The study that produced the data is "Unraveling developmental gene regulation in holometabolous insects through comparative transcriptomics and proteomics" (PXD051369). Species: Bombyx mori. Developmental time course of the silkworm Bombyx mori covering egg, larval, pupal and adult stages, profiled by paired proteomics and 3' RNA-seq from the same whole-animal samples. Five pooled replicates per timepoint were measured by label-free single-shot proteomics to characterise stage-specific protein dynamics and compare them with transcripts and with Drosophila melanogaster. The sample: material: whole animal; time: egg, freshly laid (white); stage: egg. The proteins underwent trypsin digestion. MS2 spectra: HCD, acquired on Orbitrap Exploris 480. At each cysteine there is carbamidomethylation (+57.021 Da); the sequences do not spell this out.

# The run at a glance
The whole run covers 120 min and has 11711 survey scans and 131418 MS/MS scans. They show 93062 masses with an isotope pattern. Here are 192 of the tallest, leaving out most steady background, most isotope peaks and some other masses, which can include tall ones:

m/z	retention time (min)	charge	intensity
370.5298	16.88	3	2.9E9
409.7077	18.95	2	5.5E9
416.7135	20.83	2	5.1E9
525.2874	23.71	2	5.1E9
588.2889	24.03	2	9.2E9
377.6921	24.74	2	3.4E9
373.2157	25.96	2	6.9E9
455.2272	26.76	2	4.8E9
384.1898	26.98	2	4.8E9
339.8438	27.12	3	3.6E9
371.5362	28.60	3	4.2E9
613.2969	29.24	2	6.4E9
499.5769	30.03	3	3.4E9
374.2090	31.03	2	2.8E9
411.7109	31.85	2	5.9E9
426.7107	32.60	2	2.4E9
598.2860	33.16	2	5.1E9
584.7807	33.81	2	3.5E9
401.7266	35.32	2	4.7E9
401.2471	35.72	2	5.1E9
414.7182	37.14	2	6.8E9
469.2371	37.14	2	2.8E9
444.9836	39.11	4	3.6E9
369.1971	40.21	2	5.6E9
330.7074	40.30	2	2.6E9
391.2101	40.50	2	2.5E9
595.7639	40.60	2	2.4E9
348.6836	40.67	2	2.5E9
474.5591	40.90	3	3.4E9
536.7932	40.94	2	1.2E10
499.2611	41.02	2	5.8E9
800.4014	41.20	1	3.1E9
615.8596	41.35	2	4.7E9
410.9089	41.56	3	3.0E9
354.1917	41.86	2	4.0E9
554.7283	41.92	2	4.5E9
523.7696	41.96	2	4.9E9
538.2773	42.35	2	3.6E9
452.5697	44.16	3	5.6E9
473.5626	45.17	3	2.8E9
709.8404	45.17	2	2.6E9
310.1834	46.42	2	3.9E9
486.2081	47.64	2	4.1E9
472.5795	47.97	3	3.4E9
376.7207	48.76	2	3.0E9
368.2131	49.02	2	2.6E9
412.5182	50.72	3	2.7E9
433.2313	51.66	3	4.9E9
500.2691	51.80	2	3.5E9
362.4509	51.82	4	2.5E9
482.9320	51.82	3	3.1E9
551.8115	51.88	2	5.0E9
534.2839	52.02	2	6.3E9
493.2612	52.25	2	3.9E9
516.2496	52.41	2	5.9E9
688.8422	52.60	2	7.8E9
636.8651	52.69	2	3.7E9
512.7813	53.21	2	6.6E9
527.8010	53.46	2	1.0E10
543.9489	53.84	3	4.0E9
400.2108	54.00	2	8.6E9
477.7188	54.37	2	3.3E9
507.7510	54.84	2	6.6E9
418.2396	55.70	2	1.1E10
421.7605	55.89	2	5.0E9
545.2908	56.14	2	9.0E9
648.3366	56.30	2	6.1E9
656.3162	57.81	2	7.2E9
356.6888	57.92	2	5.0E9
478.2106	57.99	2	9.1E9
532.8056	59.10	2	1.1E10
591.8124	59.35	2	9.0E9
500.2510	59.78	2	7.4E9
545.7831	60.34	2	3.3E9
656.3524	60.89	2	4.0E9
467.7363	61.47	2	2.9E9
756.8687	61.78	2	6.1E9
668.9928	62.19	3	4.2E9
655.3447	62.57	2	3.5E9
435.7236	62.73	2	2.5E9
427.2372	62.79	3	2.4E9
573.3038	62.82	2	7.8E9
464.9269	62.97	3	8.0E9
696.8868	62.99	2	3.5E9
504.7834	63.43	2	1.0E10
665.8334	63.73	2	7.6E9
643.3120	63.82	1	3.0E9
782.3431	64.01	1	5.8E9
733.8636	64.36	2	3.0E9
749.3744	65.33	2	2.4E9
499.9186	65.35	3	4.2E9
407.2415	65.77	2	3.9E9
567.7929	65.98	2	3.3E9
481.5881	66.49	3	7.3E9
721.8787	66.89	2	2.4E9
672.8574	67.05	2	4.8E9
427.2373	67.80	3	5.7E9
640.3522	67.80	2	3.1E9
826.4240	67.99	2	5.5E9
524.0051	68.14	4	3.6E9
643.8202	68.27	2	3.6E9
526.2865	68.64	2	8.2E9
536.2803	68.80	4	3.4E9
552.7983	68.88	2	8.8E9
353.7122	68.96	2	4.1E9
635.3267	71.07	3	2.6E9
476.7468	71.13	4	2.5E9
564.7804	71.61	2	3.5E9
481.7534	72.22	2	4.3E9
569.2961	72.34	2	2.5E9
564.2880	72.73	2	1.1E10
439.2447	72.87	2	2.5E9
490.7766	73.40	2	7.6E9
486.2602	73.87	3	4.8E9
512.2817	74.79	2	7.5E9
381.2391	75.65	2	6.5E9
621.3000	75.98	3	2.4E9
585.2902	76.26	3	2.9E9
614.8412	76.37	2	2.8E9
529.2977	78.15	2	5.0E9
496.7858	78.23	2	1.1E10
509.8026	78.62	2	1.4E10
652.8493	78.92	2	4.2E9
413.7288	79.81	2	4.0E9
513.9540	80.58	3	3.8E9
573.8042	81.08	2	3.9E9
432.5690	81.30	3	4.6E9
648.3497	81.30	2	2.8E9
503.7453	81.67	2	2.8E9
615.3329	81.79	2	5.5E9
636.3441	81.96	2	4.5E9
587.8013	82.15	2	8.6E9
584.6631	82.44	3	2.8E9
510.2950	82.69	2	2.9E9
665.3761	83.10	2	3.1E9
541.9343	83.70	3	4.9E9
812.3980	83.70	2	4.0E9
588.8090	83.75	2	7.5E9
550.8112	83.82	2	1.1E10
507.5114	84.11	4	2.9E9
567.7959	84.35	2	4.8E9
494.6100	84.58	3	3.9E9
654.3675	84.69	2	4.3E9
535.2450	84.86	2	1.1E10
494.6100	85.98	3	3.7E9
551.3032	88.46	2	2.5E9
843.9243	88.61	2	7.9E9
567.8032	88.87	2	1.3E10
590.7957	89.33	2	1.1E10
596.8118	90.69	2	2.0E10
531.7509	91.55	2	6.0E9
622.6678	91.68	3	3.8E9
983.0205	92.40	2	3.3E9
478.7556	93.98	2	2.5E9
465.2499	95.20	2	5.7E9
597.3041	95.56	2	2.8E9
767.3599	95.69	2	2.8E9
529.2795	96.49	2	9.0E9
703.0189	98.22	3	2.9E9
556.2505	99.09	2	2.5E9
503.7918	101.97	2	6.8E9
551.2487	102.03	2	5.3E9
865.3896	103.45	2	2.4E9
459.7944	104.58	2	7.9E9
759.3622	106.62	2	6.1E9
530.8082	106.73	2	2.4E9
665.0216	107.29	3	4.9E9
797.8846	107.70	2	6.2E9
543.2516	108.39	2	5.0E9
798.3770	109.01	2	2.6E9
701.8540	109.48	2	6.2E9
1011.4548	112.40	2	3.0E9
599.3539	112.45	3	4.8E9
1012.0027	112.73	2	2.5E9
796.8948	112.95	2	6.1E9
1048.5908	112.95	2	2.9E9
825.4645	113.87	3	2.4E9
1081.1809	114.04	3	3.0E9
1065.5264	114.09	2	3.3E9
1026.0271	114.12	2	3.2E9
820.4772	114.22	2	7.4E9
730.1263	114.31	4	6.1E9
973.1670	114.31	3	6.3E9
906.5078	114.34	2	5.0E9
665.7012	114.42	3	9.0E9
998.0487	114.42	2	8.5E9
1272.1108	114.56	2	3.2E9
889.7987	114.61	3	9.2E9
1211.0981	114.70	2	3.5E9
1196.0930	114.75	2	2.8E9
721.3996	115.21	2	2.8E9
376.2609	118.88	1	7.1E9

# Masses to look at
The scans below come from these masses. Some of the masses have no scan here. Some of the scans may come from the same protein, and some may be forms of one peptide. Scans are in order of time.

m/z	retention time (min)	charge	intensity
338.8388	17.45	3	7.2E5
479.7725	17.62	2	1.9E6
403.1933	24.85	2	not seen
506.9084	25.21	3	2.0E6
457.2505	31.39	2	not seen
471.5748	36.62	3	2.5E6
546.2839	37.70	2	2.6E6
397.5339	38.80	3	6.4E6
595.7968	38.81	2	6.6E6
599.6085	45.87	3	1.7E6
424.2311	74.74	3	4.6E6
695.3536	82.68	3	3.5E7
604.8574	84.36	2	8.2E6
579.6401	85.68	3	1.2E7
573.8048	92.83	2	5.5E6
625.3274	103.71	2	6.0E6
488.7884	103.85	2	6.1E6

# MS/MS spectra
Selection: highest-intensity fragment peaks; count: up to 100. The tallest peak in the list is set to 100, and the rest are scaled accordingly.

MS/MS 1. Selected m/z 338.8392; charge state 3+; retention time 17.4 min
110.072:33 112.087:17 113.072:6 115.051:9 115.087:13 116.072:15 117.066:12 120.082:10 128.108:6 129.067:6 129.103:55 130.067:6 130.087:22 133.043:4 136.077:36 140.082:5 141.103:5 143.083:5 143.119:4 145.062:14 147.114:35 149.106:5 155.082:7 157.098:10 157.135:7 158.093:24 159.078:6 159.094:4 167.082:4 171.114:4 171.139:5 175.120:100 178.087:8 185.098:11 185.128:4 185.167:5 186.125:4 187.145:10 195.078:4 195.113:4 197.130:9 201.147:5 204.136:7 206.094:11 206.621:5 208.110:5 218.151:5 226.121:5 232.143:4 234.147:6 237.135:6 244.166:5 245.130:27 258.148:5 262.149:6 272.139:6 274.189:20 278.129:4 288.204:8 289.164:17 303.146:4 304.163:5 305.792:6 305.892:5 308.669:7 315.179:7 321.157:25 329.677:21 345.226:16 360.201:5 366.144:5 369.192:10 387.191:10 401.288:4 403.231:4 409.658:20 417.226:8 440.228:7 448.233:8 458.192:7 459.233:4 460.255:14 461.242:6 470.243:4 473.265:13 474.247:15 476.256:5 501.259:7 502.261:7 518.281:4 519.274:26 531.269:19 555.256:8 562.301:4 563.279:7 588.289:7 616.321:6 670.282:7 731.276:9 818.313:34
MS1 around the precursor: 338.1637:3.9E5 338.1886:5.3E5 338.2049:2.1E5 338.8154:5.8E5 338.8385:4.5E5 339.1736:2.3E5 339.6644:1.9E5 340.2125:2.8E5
Suggested sequence: PRDADDAVR (99%)
Protein: RRM domain-containing protein (A0A8R2GAW3)
Marked peaks: {"112.087": "imm(R-NH3)", "158.093": "y1-NH3", "175.120": "y1", "185.098": "b3++", "237.135": "b2-NH3", "274.189": "y2", "278.129": "b5++", "345.226": "y3", "369.192": "b3", "440.228": "b4", "459.233": "y8++", "460.255": "y4", "555.256": "b5", "670.282": "b6"}

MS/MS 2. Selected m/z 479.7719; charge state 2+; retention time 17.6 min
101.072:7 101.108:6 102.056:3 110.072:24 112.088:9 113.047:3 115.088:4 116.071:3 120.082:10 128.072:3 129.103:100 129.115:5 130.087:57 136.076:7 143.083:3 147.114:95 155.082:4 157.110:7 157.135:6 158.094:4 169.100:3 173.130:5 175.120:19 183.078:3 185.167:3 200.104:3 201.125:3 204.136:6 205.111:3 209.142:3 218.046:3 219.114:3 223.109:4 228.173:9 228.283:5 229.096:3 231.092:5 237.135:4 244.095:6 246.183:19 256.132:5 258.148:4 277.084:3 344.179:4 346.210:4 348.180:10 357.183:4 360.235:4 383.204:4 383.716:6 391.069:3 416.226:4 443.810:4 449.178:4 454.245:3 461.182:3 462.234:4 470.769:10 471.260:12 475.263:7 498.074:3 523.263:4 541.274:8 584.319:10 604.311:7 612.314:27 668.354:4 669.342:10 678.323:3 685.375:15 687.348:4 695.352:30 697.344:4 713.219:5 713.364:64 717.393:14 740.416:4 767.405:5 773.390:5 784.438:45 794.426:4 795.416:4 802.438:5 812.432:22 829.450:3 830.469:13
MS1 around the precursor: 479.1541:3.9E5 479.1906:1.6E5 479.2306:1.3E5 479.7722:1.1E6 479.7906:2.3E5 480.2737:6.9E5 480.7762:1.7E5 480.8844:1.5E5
Suggested sequence: RPEASATVK (99%)
Protein: Heterogeneous nuclear ribonucleoprotein A1 (100101226, Q1HPT3)
Marked peaks: {"101.108": "imm(K)", "102.056": "imm(E)", "112.088": "imm(R-NH3)", "129.103": "y1-H2O", "129.115": "a1", "130.087": "y1-NH3", "147.114": "y1", "201.125": "y4-NH3++", "219.114": "b4-NH3++", "228.173": "y2-H2O", "237.135": "b2-NH3", "246.183": "y2", "348.180": "b7-H2O++", "357.183": "b7++", "383.204": "b3", "454.245": "b4", "470.769": "p-H2O++", "471.260": "p-NH3++", "523.263": "b5-H2O", "541.274": "b5", "584.319": "a6", "612.314": "b6", "695.352": "b7-H2O", "713.364": "b7", "784.438": "a8", "794.426": "b8-H2O", "802.438": "y8", "812.432": "b8"}

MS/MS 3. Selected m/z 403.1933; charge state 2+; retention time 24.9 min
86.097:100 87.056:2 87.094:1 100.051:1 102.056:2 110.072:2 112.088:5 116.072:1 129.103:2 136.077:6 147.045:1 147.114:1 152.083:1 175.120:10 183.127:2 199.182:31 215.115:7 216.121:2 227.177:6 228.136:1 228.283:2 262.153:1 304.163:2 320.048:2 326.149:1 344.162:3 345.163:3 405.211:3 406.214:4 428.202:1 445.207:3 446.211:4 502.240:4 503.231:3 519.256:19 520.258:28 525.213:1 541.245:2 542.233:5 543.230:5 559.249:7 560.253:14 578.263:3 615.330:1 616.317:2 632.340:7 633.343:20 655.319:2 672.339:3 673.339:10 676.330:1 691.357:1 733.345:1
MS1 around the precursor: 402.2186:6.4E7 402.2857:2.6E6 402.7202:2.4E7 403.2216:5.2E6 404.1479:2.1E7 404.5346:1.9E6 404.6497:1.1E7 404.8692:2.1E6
Suggested sequence: AGGGGGWSR via the M+1 peak (25%)
Protein: Heterogeneous nuclear ribonucleoprotein A1 (100101226, Q1HPT3), if the peptide is right
Marked peaks: {"112.088": "imm(R-NH3)", "175.120": "y1", "262.153": "y2", "525.213": "b7-H2O", "543.230": "b7", "733.345": "y8"}

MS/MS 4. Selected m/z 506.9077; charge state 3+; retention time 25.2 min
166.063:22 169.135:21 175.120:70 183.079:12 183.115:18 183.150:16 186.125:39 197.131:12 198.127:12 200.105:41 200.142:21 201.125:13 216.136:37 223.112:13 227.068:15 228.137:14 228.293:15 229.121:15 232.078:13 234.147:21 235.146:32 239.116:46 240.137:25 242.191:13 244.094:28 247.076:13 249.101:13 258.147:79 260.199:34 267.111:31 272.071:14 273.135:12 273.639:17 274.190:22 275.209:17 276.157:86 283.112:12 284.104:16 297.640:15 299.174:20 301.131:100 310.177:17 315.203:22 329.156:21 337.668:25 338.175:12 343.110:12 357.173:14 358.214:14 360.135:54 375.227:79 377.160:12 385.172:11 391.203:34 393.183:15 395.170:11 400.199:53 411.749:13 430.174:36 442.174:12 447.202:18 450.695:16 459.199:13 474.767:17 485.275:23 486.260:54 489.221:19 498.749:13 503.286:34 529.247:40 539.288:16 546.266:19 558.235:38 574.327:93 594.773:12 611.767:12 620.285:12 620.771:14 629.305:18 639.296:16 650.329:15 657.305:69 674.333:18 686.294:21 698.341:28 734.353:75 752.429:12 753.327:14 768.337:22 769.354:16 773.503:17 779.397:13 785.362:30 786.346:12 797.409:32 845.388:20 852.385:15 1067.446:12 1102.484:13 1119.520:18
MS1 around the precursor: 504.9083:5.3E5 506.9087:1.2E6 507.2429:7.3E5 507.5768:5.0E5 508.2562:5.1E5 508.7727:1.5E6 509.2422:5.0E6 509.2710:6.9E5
Suggested sequence: VYHEQQCAQVEK (99%)
Protein: Nuclear pore complex protein (101743073, A0A8R2AK45)
Marked peaks: {"235.146": "a2", "258.147": "y2-H2O", "276.157": "y2", "299.174": "internal AQV", "329.156": "b5++", "360.135": "internal QCA", "375.227": "y3", "377.160": "internal HEQ-H2O", "393.183": "b6++", "395.170": "internal HEQ", "400.199": "b3", "430.174": "internal YHE", "485.275": "y4-H2O", "486.260": "y4-NH3", "503.286": "y4", "529.247": "b4", "558.235": "internal YHEQ", "574.327": "y5", "620.285": "y10-NH3++", "629.305": "a5", "639.296": "b5-H2O", "657.305": "b5", "734.353": "y6", "768.337": "b6-NH3", "785.362": "b6", "845.388": "y7-NH3", "1102.484": "y9-NH3", "1119.520": "y9"}

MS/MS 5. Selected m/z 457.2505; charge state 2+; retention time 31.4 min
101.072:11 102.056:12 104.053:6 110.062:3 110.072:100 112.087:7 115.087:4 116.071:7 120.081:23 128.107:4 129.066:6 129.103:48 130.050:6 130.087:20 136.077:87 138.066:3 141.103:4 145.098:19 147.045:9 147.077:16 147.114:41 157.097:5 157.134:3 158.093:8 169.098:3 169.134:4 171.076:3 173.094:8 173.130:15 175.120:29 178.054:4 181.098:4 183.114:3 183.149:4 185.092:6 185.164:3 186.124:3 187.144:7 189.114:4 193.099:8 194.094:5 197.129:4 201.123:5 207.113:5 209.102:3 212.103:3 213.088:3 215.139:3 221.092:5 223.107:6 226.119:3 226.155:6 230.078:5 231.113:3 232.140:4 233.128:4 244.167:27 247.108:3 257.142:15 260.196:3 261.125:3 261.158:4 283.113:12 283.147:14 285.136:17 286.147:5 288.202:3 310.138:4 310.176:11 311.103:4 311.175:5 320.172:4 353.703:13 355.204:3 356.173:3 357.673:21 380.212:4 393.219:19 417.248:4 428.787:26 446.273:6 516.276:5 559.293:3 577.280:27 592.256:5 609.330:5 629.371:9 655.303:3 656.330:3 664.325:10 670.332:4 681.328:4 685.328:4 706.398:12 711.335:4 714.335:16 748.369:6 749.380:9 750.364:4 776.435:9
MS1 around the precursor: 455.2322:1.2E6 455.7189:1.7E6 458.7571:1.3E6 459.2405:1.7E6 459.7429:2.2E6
Suggested sequence: HFISGQPK (98%)
Protein: Nuclear pore complex protein (101743073, A0A8R2AK45)
Marked peaks: {"101.072": "imm(Q)", "110.072": "imm(H)", "120.081": "imm(F)", "129.103": "y1-H2O", "130.087": "y1-NH3", "147.114": "y1", "226.155": "y2-H2O", "244.167": "y2", "257.142": "a2", "285.136": "b2", "355.204": "y3-NH3", "380.212": "b3-H2O", "516.276": "y5", "629.371": "y6", "670.332": "b6", "749.380": "b7-H2O", "750.364": "b7-NH3", "776.435": "y7"}

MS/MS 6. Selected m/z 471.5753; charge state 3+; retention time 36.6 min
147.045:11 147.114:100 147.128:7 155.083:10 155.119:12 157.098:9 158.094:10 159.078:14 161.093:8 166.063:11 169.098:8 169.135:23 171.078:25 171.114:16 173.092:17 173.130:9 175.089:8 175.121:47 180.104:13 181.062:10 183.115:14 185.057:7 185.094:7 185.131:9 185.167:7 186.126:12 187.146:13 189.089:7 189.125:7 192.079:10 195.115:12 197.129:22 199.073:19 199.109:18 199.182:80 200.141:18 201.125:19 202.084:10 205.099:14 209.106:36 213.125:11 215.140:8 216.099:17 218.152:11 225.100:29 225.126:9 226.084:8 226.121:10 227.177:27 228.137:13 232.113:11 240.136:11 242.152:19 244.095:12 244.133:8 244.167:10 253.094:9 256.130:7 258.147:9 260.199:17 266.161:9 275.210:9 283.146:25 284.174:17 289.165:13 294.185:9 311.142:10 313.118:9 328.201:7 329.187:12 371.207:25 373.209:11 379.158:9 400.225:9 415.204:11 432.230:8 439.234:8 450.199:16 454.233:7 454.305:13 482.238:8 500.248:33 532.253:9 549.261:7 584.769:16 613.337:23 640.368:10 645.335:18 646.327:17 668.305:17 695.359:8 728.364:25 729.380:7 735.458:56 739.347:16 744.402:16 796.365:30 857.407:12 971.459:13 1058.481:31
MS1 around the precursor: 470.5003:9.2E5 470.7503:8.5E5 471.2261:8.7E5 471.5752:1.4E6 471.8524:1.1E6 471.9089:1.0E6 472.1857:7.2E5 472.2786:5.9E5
Suggested sequence: ILQSNEDIESHK (99%)
Protein: Nuclear pore complex protein (101743073, A0A8R2AK45)
Marked peaks: {"147.114": "y1", "199.182": "a2", "227.177": "b2", "284.174": "y2", "329.187": "internal LQS", "371.207": "y3", "482.238": "y4-H2O", "500.248": "y4", "584.769": "y10-H2O++", "613.337": "y5", "728.364": "y6", "857.407": "y7", "971.459": "y8", "1058.481": "y9"}

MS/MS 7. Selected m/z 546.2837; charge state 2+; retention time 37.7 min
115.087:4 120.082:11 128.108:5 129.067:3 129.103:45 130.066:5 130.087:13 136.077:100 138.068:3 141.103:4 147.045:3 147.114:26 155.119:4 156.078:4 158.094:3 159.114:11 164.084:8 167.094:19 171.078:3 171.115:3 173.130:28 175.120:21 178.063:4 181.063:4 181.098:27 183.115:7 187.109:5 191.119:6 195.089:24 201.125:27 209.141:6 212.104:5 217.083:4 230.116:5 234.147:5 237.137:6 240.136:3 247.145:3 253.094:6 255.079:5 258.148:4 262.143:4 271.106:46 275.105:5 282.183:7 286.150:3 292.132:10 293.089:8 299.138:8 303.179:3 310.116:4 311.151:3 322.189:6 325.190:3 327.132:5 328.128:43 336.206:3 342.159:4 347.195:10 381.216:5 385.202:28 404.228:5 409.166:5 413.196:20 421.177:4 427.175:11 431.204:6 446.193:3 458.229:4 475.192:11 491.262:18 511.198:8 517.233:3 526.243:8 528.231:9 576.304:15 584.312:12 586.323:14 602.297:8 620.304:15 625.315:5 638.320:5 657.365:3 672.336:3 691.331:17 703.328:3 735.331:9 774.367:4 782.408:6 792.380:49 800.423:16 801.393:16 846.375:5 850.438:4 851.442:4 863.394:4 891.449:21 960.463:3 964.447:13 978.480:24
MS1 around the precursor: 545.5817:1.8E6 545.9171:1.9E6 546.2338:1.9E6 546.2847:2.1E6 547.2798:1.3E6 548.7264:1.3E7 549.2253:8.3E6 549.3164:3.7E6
Suggested sequence: LSVTDTQAEK (99%)
Protein: TOM1-like protein 2 (A0A8R2HSH0)
Marked peaks: {"129.103": "y1-H2O", "130.087": "y1-NH3", "147.114": "y1", "173.130": "a2", "183.115": "b2-H2O", "201.125": "b2", "258.148": "y2-H2O", "282.183": "b3-H2O", "347.195": "y3", "446.193": "internal TDTQ", "458.229": "y4-NH3", "576.304": "y5", "691.331": "y6", "774.367": "y7-H2O", "792.380": "y7", "891.449": "y8", "960.463": "y9-H2O", "978.480": "y9"}

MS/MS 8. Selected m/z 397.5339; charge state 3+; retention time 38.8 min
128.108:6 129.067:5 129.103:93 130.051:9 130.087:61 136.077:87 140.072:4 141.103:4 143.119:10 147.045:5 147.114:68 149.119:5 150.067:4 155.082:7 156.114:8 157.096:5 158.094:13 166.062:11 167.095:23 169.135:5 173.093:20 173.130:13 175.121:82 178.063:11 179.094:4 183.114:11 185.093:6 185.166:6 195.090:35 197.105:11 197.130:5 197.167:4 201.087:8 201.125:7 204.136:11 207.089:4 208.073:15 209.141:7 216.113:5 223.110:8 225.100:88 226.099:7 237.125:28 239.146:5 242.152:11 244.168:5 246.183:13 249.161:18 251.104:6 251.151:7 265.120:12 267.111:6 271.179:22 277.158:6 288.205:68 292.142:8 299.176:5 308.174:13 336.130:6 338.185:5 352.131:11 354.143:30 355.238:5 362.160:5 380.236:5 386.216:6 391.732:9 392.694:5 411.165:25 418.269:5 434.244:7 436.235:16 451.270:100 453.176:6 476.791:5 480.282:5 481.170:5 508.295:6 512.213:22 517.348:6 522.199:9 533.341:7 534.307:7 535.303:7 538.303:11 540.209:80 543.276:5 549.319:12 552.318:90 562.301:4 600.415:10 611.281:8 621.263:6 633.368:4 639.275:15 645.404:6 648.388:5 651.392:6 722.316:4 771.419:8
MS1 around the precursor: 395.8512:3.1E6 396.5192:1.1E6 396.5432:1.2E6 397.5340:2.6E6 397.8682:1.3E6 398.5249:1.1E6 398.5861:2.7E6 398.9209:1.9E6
Suggested sequence: SHEGEVTYIR (99%)
Protein: RRM domain-containing protein (A0A8R2GAW3)
Marked peaks: {"136.077": "imm(Y)", "158.094": "y1-NH3", "173.130": "internal VT-CO", "175.121": "y1", "183.114": "internal VT-H2O", "197.105": "a2", "201.125": "internal VT", "207.089": "b2-H2O", "225.100": "b2", "237.125": "internal TY-CO", "249.161": "internal YI-CO", "265.120": "internal TY", "267.111": "internal HE", "271.179": "y2-NH3", "277.158": "internal YI", "288.205": "y2", "336.130": "b3-H2O", "354.143": "b3", "411.165": "b4", "434.244": "y3-NH3", "451.270": "y3", "453.176": "internal HEGE", "512.213": "a5", "522.199": "b5-H2O", "534.307": "y4-H2O", "540.209": "b5", "543.276": "y9-H2O++", "552.318": "y4", "611.281": "a6", "621.263": "b6-H2O", "639.275": "b6", "651.392": "y5", "722.316": "b7-H2O"}

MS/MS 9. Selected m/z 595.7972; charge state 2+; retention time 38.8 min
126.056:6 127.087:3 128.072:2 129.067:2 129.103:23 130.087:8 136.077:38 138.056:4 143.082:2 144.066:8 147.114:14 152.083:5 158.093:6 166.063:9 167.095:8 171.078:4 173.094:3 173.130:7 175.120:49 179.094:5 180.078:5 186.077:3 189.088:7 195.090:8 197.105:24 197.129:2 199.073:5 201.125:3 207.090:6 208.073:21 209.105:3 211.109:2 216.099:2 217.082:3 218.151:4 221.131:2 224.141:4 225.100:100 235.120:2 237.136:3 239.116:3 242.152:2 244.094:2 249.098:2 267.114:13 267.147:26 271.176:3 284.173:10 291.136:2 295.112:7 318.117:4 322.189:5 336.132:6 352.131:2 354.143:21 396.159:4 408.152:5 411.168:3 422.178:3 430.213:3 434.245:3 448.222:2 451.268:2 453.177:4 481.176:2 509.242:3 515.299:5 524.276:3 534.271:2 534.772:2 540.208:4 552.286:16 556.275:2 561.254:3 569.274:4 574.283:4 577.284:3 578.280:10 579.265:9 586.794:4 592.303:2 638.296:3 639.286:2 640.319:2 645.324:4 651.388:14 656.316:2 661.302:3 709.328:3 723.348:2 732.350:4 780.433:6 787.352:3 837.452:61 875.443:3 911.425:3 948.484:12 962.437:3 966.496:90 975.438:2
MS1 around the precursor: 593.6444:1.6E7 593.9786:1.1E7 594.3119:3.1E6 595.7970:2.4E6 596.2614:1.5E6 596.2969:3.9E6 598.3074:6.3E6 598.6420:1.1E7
Same neutral mass as scan 8, at another charge and at about the same time. The peaks in common include scan 8's b2, b3, b4, b5, y1, y3 and y5.
Suggested sequence: SHEGEVTYIR (99%)
Protein: RRM domain-containing protein (A0A8R2GAW3)
Marked peaks: {"136.077": "imm(Y)", "158.093": "y1-NH3", "173.130": "internal VT-CO", "175.120": "y1", "197.105": "a2", "201.125": "internal VT", "207.090": "b2-H2O", "225.100": "b2", "271.176": "y2-NH3", "336.132": "b3-H2O", "354.143": "b3", "411.168": "b4", "434.245": "y3-NH3", "451.268": "y3", "453.177": "internal HEGE", "540.208": "b5", "552.286": "y9++", "586.794": "p-H2O++", "651.388": "y5", "780.433": "y6", "837.452": "y7", "948.484": "y8-H2O", "966.496": "y8"}

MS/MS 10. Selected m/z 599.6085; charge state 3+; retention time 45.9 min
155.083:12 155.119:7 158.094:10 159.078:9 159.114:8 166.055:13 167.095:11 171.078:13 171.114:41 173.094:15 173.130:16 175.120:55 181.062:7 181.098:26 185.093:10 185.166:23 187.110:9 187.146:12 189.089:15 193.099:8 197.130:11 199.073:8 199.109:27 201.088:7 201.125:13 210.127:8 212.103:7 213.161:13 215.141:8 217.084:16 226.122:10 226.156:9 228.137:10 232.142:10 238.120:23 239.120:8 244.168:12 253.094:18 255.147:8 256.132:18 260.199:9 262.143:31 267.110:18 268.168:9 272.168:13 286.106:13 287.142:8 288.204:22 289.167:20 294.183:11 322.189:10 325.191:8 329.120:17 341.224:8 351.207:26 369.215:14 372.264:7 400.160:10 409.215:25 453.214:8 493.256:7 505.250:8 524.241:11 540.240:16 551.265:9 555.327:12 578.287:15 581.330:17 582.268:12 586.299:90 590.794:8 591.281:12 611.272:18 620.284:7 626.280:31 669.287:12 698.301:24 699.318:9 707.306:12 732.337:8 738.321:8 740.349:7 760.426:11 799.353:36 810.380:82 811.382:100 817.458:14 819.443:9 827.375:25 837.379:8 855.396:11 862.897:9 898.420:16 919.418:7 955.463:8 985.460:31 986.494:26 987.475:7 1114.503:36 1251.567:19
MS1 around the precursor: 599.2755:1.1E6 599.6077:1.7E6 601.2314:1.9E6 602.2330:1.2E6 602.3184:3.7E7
Suggested sequence: AASESVHESVTSSDFDK via the M+1 peak (99%)
Protein: TOM1-like protein 2 (A0A8R2HSH0)
Marked peaks: {"212.103": "b3-H2O", "262.143": "y2", "409.215": "y3", "524.241": "y4", "611.272": "y5", "626.280": "y11++", "698.301": "y6", "799.353": "y7", "811.382": "b8", "827.375": "y15++", "862.897": "y16++", "898.420": "y8", "985.460": "y9", "1114.503": "y10", "1251.567": "y11"}

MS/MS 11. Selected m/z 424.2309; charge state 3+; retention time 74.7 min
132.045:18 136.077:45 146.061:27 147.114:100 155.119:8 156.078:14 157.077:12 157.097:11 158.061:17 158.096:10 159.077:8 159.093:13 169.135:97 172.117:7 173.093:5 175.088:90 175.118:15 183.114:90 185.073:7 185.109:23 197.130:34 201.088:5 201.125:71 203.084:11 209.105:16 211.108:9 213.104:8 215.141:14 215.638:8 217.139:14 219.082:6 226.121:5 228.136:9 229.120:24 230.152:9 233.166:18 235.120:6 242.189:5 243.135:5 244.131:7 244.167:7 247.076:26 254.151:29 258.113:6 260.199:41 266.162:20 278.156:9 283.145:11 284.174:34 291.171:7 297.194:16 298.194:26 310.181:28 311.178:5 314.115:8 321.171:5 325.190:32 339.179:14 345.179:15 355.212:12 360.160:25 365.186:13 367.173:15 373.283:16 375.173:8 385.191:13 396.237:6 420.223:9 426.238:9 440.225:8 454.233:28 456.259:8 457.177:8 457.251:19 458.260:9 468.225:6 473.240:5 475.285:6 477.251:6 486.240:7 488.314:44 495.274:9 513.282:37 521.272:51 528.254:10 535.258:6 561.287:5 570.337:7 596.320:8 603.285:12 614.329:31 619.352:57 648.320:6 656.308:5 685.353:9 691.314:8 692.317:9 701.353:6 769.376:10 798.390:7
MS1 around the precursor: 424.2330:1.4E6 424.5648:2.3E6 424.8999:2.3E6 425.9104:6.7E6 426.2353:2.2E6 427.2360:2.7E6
Suggested sequence: TKDIQDLFYK (99%)
Protein: RRM domain-containing protein (A0A8R2GAW3)
Marked peaks: {"136.077": "imm(Y)", "147.114": "y1", "173.093": "b3++", "230.152": "b2", "310.181": "y2", "345.179": "b3", "440.225": "y3-NH3", "457.251": "y3", "458.260": "b4", "521.272": "y8++", "570.337": "y4", "685.353": "y5", "701.353": "b6"}

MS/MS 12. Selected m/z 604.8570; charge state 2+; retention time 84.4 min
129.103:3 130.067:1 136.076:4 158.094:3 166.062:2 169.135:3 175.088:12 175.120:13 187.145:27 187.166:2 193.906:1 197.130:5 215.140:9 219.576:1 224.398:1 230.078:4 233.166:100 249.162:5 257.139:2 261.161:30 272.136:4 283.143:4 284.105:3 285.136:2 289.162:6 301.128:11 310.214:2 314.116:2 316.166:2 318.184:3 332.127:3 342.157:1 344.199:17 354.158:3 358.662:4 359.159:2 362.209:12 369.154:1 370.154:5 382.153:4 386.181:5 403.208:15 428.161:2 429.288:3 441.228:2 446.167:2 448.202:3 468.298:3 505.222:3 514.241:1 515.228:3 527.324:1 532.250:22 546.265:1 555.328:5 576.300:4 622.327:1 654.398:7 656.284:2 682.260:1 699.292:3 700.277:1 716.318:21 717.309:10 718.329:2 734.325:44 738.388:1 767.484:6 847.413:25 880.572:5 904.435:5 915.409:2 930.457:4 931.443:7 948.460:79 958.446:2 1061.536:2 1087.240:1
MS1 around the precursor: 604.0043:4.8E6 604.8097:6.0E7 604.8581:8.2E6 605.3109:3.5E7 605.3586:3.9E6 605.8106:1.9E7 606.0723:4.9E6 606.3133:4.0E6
Suggested sequence: GDGVILVSPPVR (90%)
Protein: U6 snRNA-associated Sm-like protein LSm3 (LSM3, Q1HPZ4)
Marked peaks: {"158.094": "y1-NH3", "175.120": "y1", "230.078": "b3", "468.298": "y4", "555.328": "y5", "654.398": "y6", "767.484": "y7", "880.572": "y8"}

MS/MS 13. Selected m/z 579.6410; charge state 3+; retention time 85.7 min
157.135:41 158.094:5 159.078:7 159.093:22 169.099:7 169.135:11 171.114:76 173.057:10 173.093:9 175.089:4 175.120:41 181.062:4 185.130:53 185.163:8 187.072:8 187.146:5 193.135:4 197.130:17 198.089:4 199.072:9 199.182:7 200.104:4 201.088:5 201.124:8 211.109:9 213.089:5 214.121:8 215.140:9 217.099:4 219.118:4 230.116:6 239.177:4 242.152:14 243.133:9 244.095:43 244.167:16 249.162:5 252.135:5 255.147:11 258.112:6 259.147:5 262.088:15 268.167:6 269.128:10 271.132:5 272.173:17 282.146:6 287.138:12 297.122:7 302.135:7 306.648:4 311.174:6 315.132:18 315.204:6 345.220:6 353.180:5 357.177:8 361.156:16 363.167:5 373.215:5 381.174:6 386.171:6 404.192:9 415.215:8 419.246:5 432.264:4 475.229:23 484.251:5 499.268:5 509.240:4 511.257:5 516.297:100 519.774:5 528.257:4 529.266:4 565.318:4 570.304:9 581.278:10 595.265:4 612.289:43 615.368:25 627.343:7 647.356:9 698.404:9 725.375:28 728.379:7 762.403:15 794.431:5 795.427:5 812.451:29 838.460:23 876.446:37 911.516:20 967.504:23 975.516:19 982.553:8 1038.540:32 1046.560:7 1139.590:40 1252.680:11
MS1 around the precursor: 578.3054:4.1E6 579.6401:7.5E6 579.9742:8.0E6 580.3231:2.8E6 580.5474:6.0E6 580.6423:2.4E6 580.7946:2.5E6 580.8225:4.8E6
Suggested sequence: VAADGALTAELLHANDR (99%)
Protein: TOM1-like protein 2 (A0A8R2HSH0)
Marked peaks: {"158.094": "y1-NH3", "171.114": "b2", "175.120": "y1", "242.152": "b3", "244.095": "internal ADG", "258.112": "internal AAD", "302.135": "internal TAE", "306.648": "y5++", "315.132": "internal AADG", "357.177": "b4", "404.192": "y3", "475.229": "y4", "484.251": "y8++", "511.257": "y9-NH3++", "519.774": "y9++", "570.304": "y10++", "595.265": "y5-NH3", "612.289": "y5", "725.375": "y6", "838.460": "y7", "967.504": "y8", "1038.540": "y9", "1139.590": "y10", "1252.680": "y11"}

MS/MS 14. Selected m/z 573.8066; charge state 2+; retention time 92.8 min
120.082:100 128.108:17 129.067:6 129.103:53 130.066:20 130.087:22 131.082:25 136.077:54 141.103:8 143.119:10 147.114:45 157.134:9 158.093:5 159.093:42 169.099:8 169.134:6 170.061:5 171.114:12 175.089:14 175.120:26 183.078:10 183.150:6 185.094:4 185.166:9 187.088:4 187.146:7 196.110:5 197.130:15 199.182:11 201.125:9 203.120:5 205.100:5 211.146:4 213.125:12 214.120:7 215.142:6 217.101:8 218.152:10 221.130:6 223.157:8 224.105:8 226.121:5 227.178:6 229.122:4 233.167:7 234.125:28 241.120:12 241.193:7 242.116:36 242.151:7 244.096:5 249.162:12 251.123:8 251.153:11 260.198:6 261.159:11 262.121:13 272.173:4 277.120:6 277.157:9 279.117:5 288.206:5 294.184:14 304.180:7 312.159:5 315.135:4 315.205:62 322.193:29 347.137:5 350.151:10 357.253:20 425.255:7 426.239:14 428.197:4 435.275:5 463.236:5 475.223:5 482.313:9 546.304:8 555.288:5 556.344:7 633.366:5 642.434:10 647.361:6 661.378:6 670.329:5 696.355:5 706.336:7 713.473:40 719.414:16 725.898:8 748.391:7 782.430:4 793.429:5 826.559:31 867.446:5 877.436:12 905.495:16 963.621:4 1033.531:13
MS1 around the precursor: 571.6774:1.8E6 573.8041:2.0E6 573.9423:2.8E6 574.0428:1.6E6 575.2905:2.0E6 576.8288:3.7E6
Suggested sequence: LGVEDFEPLK (99%)
Protein: non-specific serine/threonine protein kinase (A0A8R2DJX3)
Marked peaks: {"120.082": "imm(F)", "129.103": "y1-H2O", "130.087": "y1-NH3", "143.119": "a2", "147.114": "y1", "171.114": "b2", "260.198": "y2", "357.253": "y3", "633.366": "y5", "748.391": "y6", "877.436": "y7", "1033.531": "y9"}

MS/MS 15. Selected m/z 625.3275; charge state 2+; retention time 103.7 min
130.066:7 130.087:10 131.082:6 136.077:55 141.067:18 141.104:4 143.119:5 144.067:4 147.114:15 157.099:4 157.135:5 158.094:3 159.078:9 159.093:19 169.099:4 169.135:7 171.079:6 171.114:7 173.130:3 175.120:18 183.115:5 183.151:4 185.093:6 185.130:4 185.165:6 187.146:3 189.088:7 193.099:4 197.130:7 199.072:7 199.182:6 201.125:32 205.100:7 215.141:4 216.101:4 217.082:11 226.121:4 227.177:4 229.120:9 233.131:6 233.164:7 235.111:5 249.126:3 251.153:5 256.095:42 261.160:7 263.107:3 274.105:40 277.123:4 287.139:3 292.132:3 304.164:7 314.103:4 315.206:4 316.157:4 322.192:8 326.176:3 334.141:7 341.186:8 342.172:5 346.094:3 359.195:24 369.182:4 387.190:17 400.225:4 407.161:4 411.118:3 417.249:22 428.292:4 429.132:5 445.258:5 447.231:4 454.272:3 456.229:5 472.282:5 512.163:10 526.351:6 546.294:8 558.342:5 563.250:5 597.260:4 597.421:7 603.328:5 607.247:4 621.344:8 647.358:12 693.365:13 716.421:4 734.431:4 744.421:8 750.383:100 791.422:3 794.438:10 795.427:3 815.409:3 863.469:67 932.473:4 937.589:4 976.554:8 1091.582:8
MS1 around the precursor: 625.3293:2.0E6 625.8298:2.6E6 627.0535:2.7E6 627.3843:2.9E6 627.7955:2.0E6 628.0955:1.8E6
Suggested sequence: GTDILGFEIRE (99%)
Protein: Nuclear pore complex protein (101743073, A0A8R2AK45)
Marked peaks: {"131.082": "a2", "141.067": "b2-H2O", "143.119": "internal LG-CO", "159.078": "b2", "171.114": "internal LG", "189.088": "internal TD-CO", "199.072": "internal TD-H2O", "199.182": "internal IL-CO", "201.125": "internal DI-CO", "205.100": "internal GF", "217.082": "internal TD", "227.177": "internal IL", "229.120": "internal DI", "249.126": "internal FE-CO", "256.095": "b3-H2O", "274.105": "b3", "277.123": "internal FE", "287.139": "y2-NH3", "304.164": "y2", "334.141": "internal GFE", "359.195": "a4", "369.182": "b4-H2O", "387.190": "b4", "400.225": "y3-NH3", "417.249": "y3", "447.231": "internal LGFE", "546.294": "y4", "693.365": "y5", "750.383": "y6", "863.469": "y7", "976.554": "y8", "1091.582": "y9"}

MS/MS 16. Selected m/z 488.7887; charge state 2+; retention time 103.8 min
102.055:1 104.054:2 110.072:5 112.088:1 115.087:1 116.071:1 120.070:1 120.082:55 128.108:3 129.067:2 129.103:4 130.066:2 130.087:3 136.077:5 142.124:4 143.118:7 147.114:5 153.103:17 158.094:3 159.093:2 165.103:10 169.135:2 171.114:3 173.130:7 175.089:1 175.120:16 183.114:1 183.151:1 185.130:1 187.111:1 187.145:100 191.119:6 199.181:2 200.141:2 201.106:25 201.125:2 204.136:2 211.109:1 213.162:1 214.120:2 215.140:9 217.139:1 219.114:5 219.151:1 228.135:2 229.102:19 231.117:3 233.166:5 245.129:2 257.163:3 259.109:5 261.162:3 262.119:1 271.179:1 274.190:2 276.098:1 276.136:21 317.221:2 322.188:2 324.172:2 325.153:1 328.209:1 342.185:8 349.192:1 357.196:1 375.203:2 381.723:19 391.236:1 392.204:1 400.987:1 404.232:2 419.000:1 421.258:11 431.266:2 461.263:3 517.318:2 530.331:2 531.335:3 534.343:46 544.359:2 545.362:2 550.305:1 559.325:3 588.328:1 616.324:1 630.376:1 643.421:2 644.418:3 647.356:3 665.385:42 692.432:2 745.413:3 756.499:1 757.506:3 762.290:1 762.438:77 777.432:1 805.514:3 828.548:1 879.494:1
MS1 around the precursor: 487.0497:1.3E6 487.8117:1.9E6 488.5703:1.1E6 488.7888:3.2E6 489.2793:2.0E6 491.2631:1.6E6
Suggested sequence: TIPMLFVR (99%)
Protein: U6 snRNA-associated Sm-like protein LSm3 (LSM3, Q1HPZ4)
Marked peaks: {"104.054": "imm(M)", "112.088": "imm(R-NH3)", "120.082": "imm(F)", "158.094": "y1-NH3", "175.120": "y1", "187.145": "a2", "201.106": "internal PM-CO", "215.140": "b2", "229.102": "internal PM", "233.166": "internal LF-CO", "257.163": "y2-NH3", "261.162": "internal LF", "274.190": "y2", "342.185": "internal IPM", "381.723": "y6++", "392.204": "internal MLF", "404.232": "y3-NH3", "421.258": "y3", "517.318": "y4-NH3", "534.343": "y4", "588.328": "internal PMLFV", "665.385": "y5", "745.413": "y6-NH3", "762.438": "y6"}

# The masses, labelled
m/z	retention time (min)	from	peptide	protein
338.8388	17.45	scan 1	PRDADDAVR	RRM domain-containing protein (A0A8R2GAW3)
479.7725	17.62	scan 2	RPEASATVK	Heterogeneous nuclear ribonucleoprotein A1 (Q1HPT3)
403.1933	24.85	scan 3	AGGGGGWSR via the M+1 peak (only a guess)	Heterogeneous nuclear ribonucleoprotein A1 (Q1HPT3), if the peptide is right
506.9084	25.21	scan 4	VYHEQQCAQVEK	Nuclear pore complex protein (A0A8R2AK45)
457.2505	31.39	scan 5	HFISGQPK	Nuclear pore complex protein (A0A8R2AK45)
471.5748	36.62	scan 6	ILQSNEDIESHK	Nuclear pore complex protein (A0A8R2AK45)
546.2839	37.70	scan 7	LSVTDTQAEK	TOM1-like protein 2 (A0A8R2HSH0)
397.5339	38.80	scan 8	SHEGEVTYIR	RRM domain-containing protein (A0A8R2GAW3)
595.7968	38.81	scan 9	SHEGEVTYIR	RRM domain-containing protein (A0A8R2GAW3)
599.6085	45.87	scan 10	AASESVHESVTSSDFDK via the M+1 peak	TOM1-like protein 2 (A0A8R2HSH0)
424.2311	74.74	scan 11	TKDIQDLFYK	RRM domain-containing protein (A0A8R2GAW3)
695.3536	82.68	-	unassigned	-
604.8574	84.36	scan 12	GDGVILVSPPVR	LSM3
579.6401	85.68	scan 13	VAADGALTAELLHANDR	TOM1-like protein 2 (A0A8R2HSH0)
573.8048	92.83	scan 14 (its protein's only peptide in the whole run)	LGVEDFEPLK	non-specific serine/threonine protein kinase (A0A8R2DJX3) (rests on one peptide)
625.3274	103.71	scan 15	GTDILGFEIRE	Nuclear pore complex protein (A0A8R2AK45)
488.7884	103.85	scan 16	TIPMLFVR	LSM3

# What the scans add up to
- Scans 1, 8, 9 and 11: 3 peptides of RRM domain-containing protein (A0A8R2GAW3). These scans cover residues 25-34, 59-67 and 179-188 of its 242 residues.
- Scans 4, 5, 6 and 15: 4 peptides of Nuclear pore complex protein (101743073, A0A8R2AK45). These scans cover residues 668-675, 690-701, 774-785 and 828-838 of its 838 residues.
- Scans 7, 10 and 13: 3 peptides of TOM1-like protein 2 (A0A8R2HSH0). These scans cover residues 271-287, 352-361 and 438-454 of its 490 residues.
- Scans 12 and 16: 2 peptides of U6 snRNA-associated Sm-like protein LSm3 (LSM3, Q1HPZ4). These scans cover residues 80-99 of its 102 residues.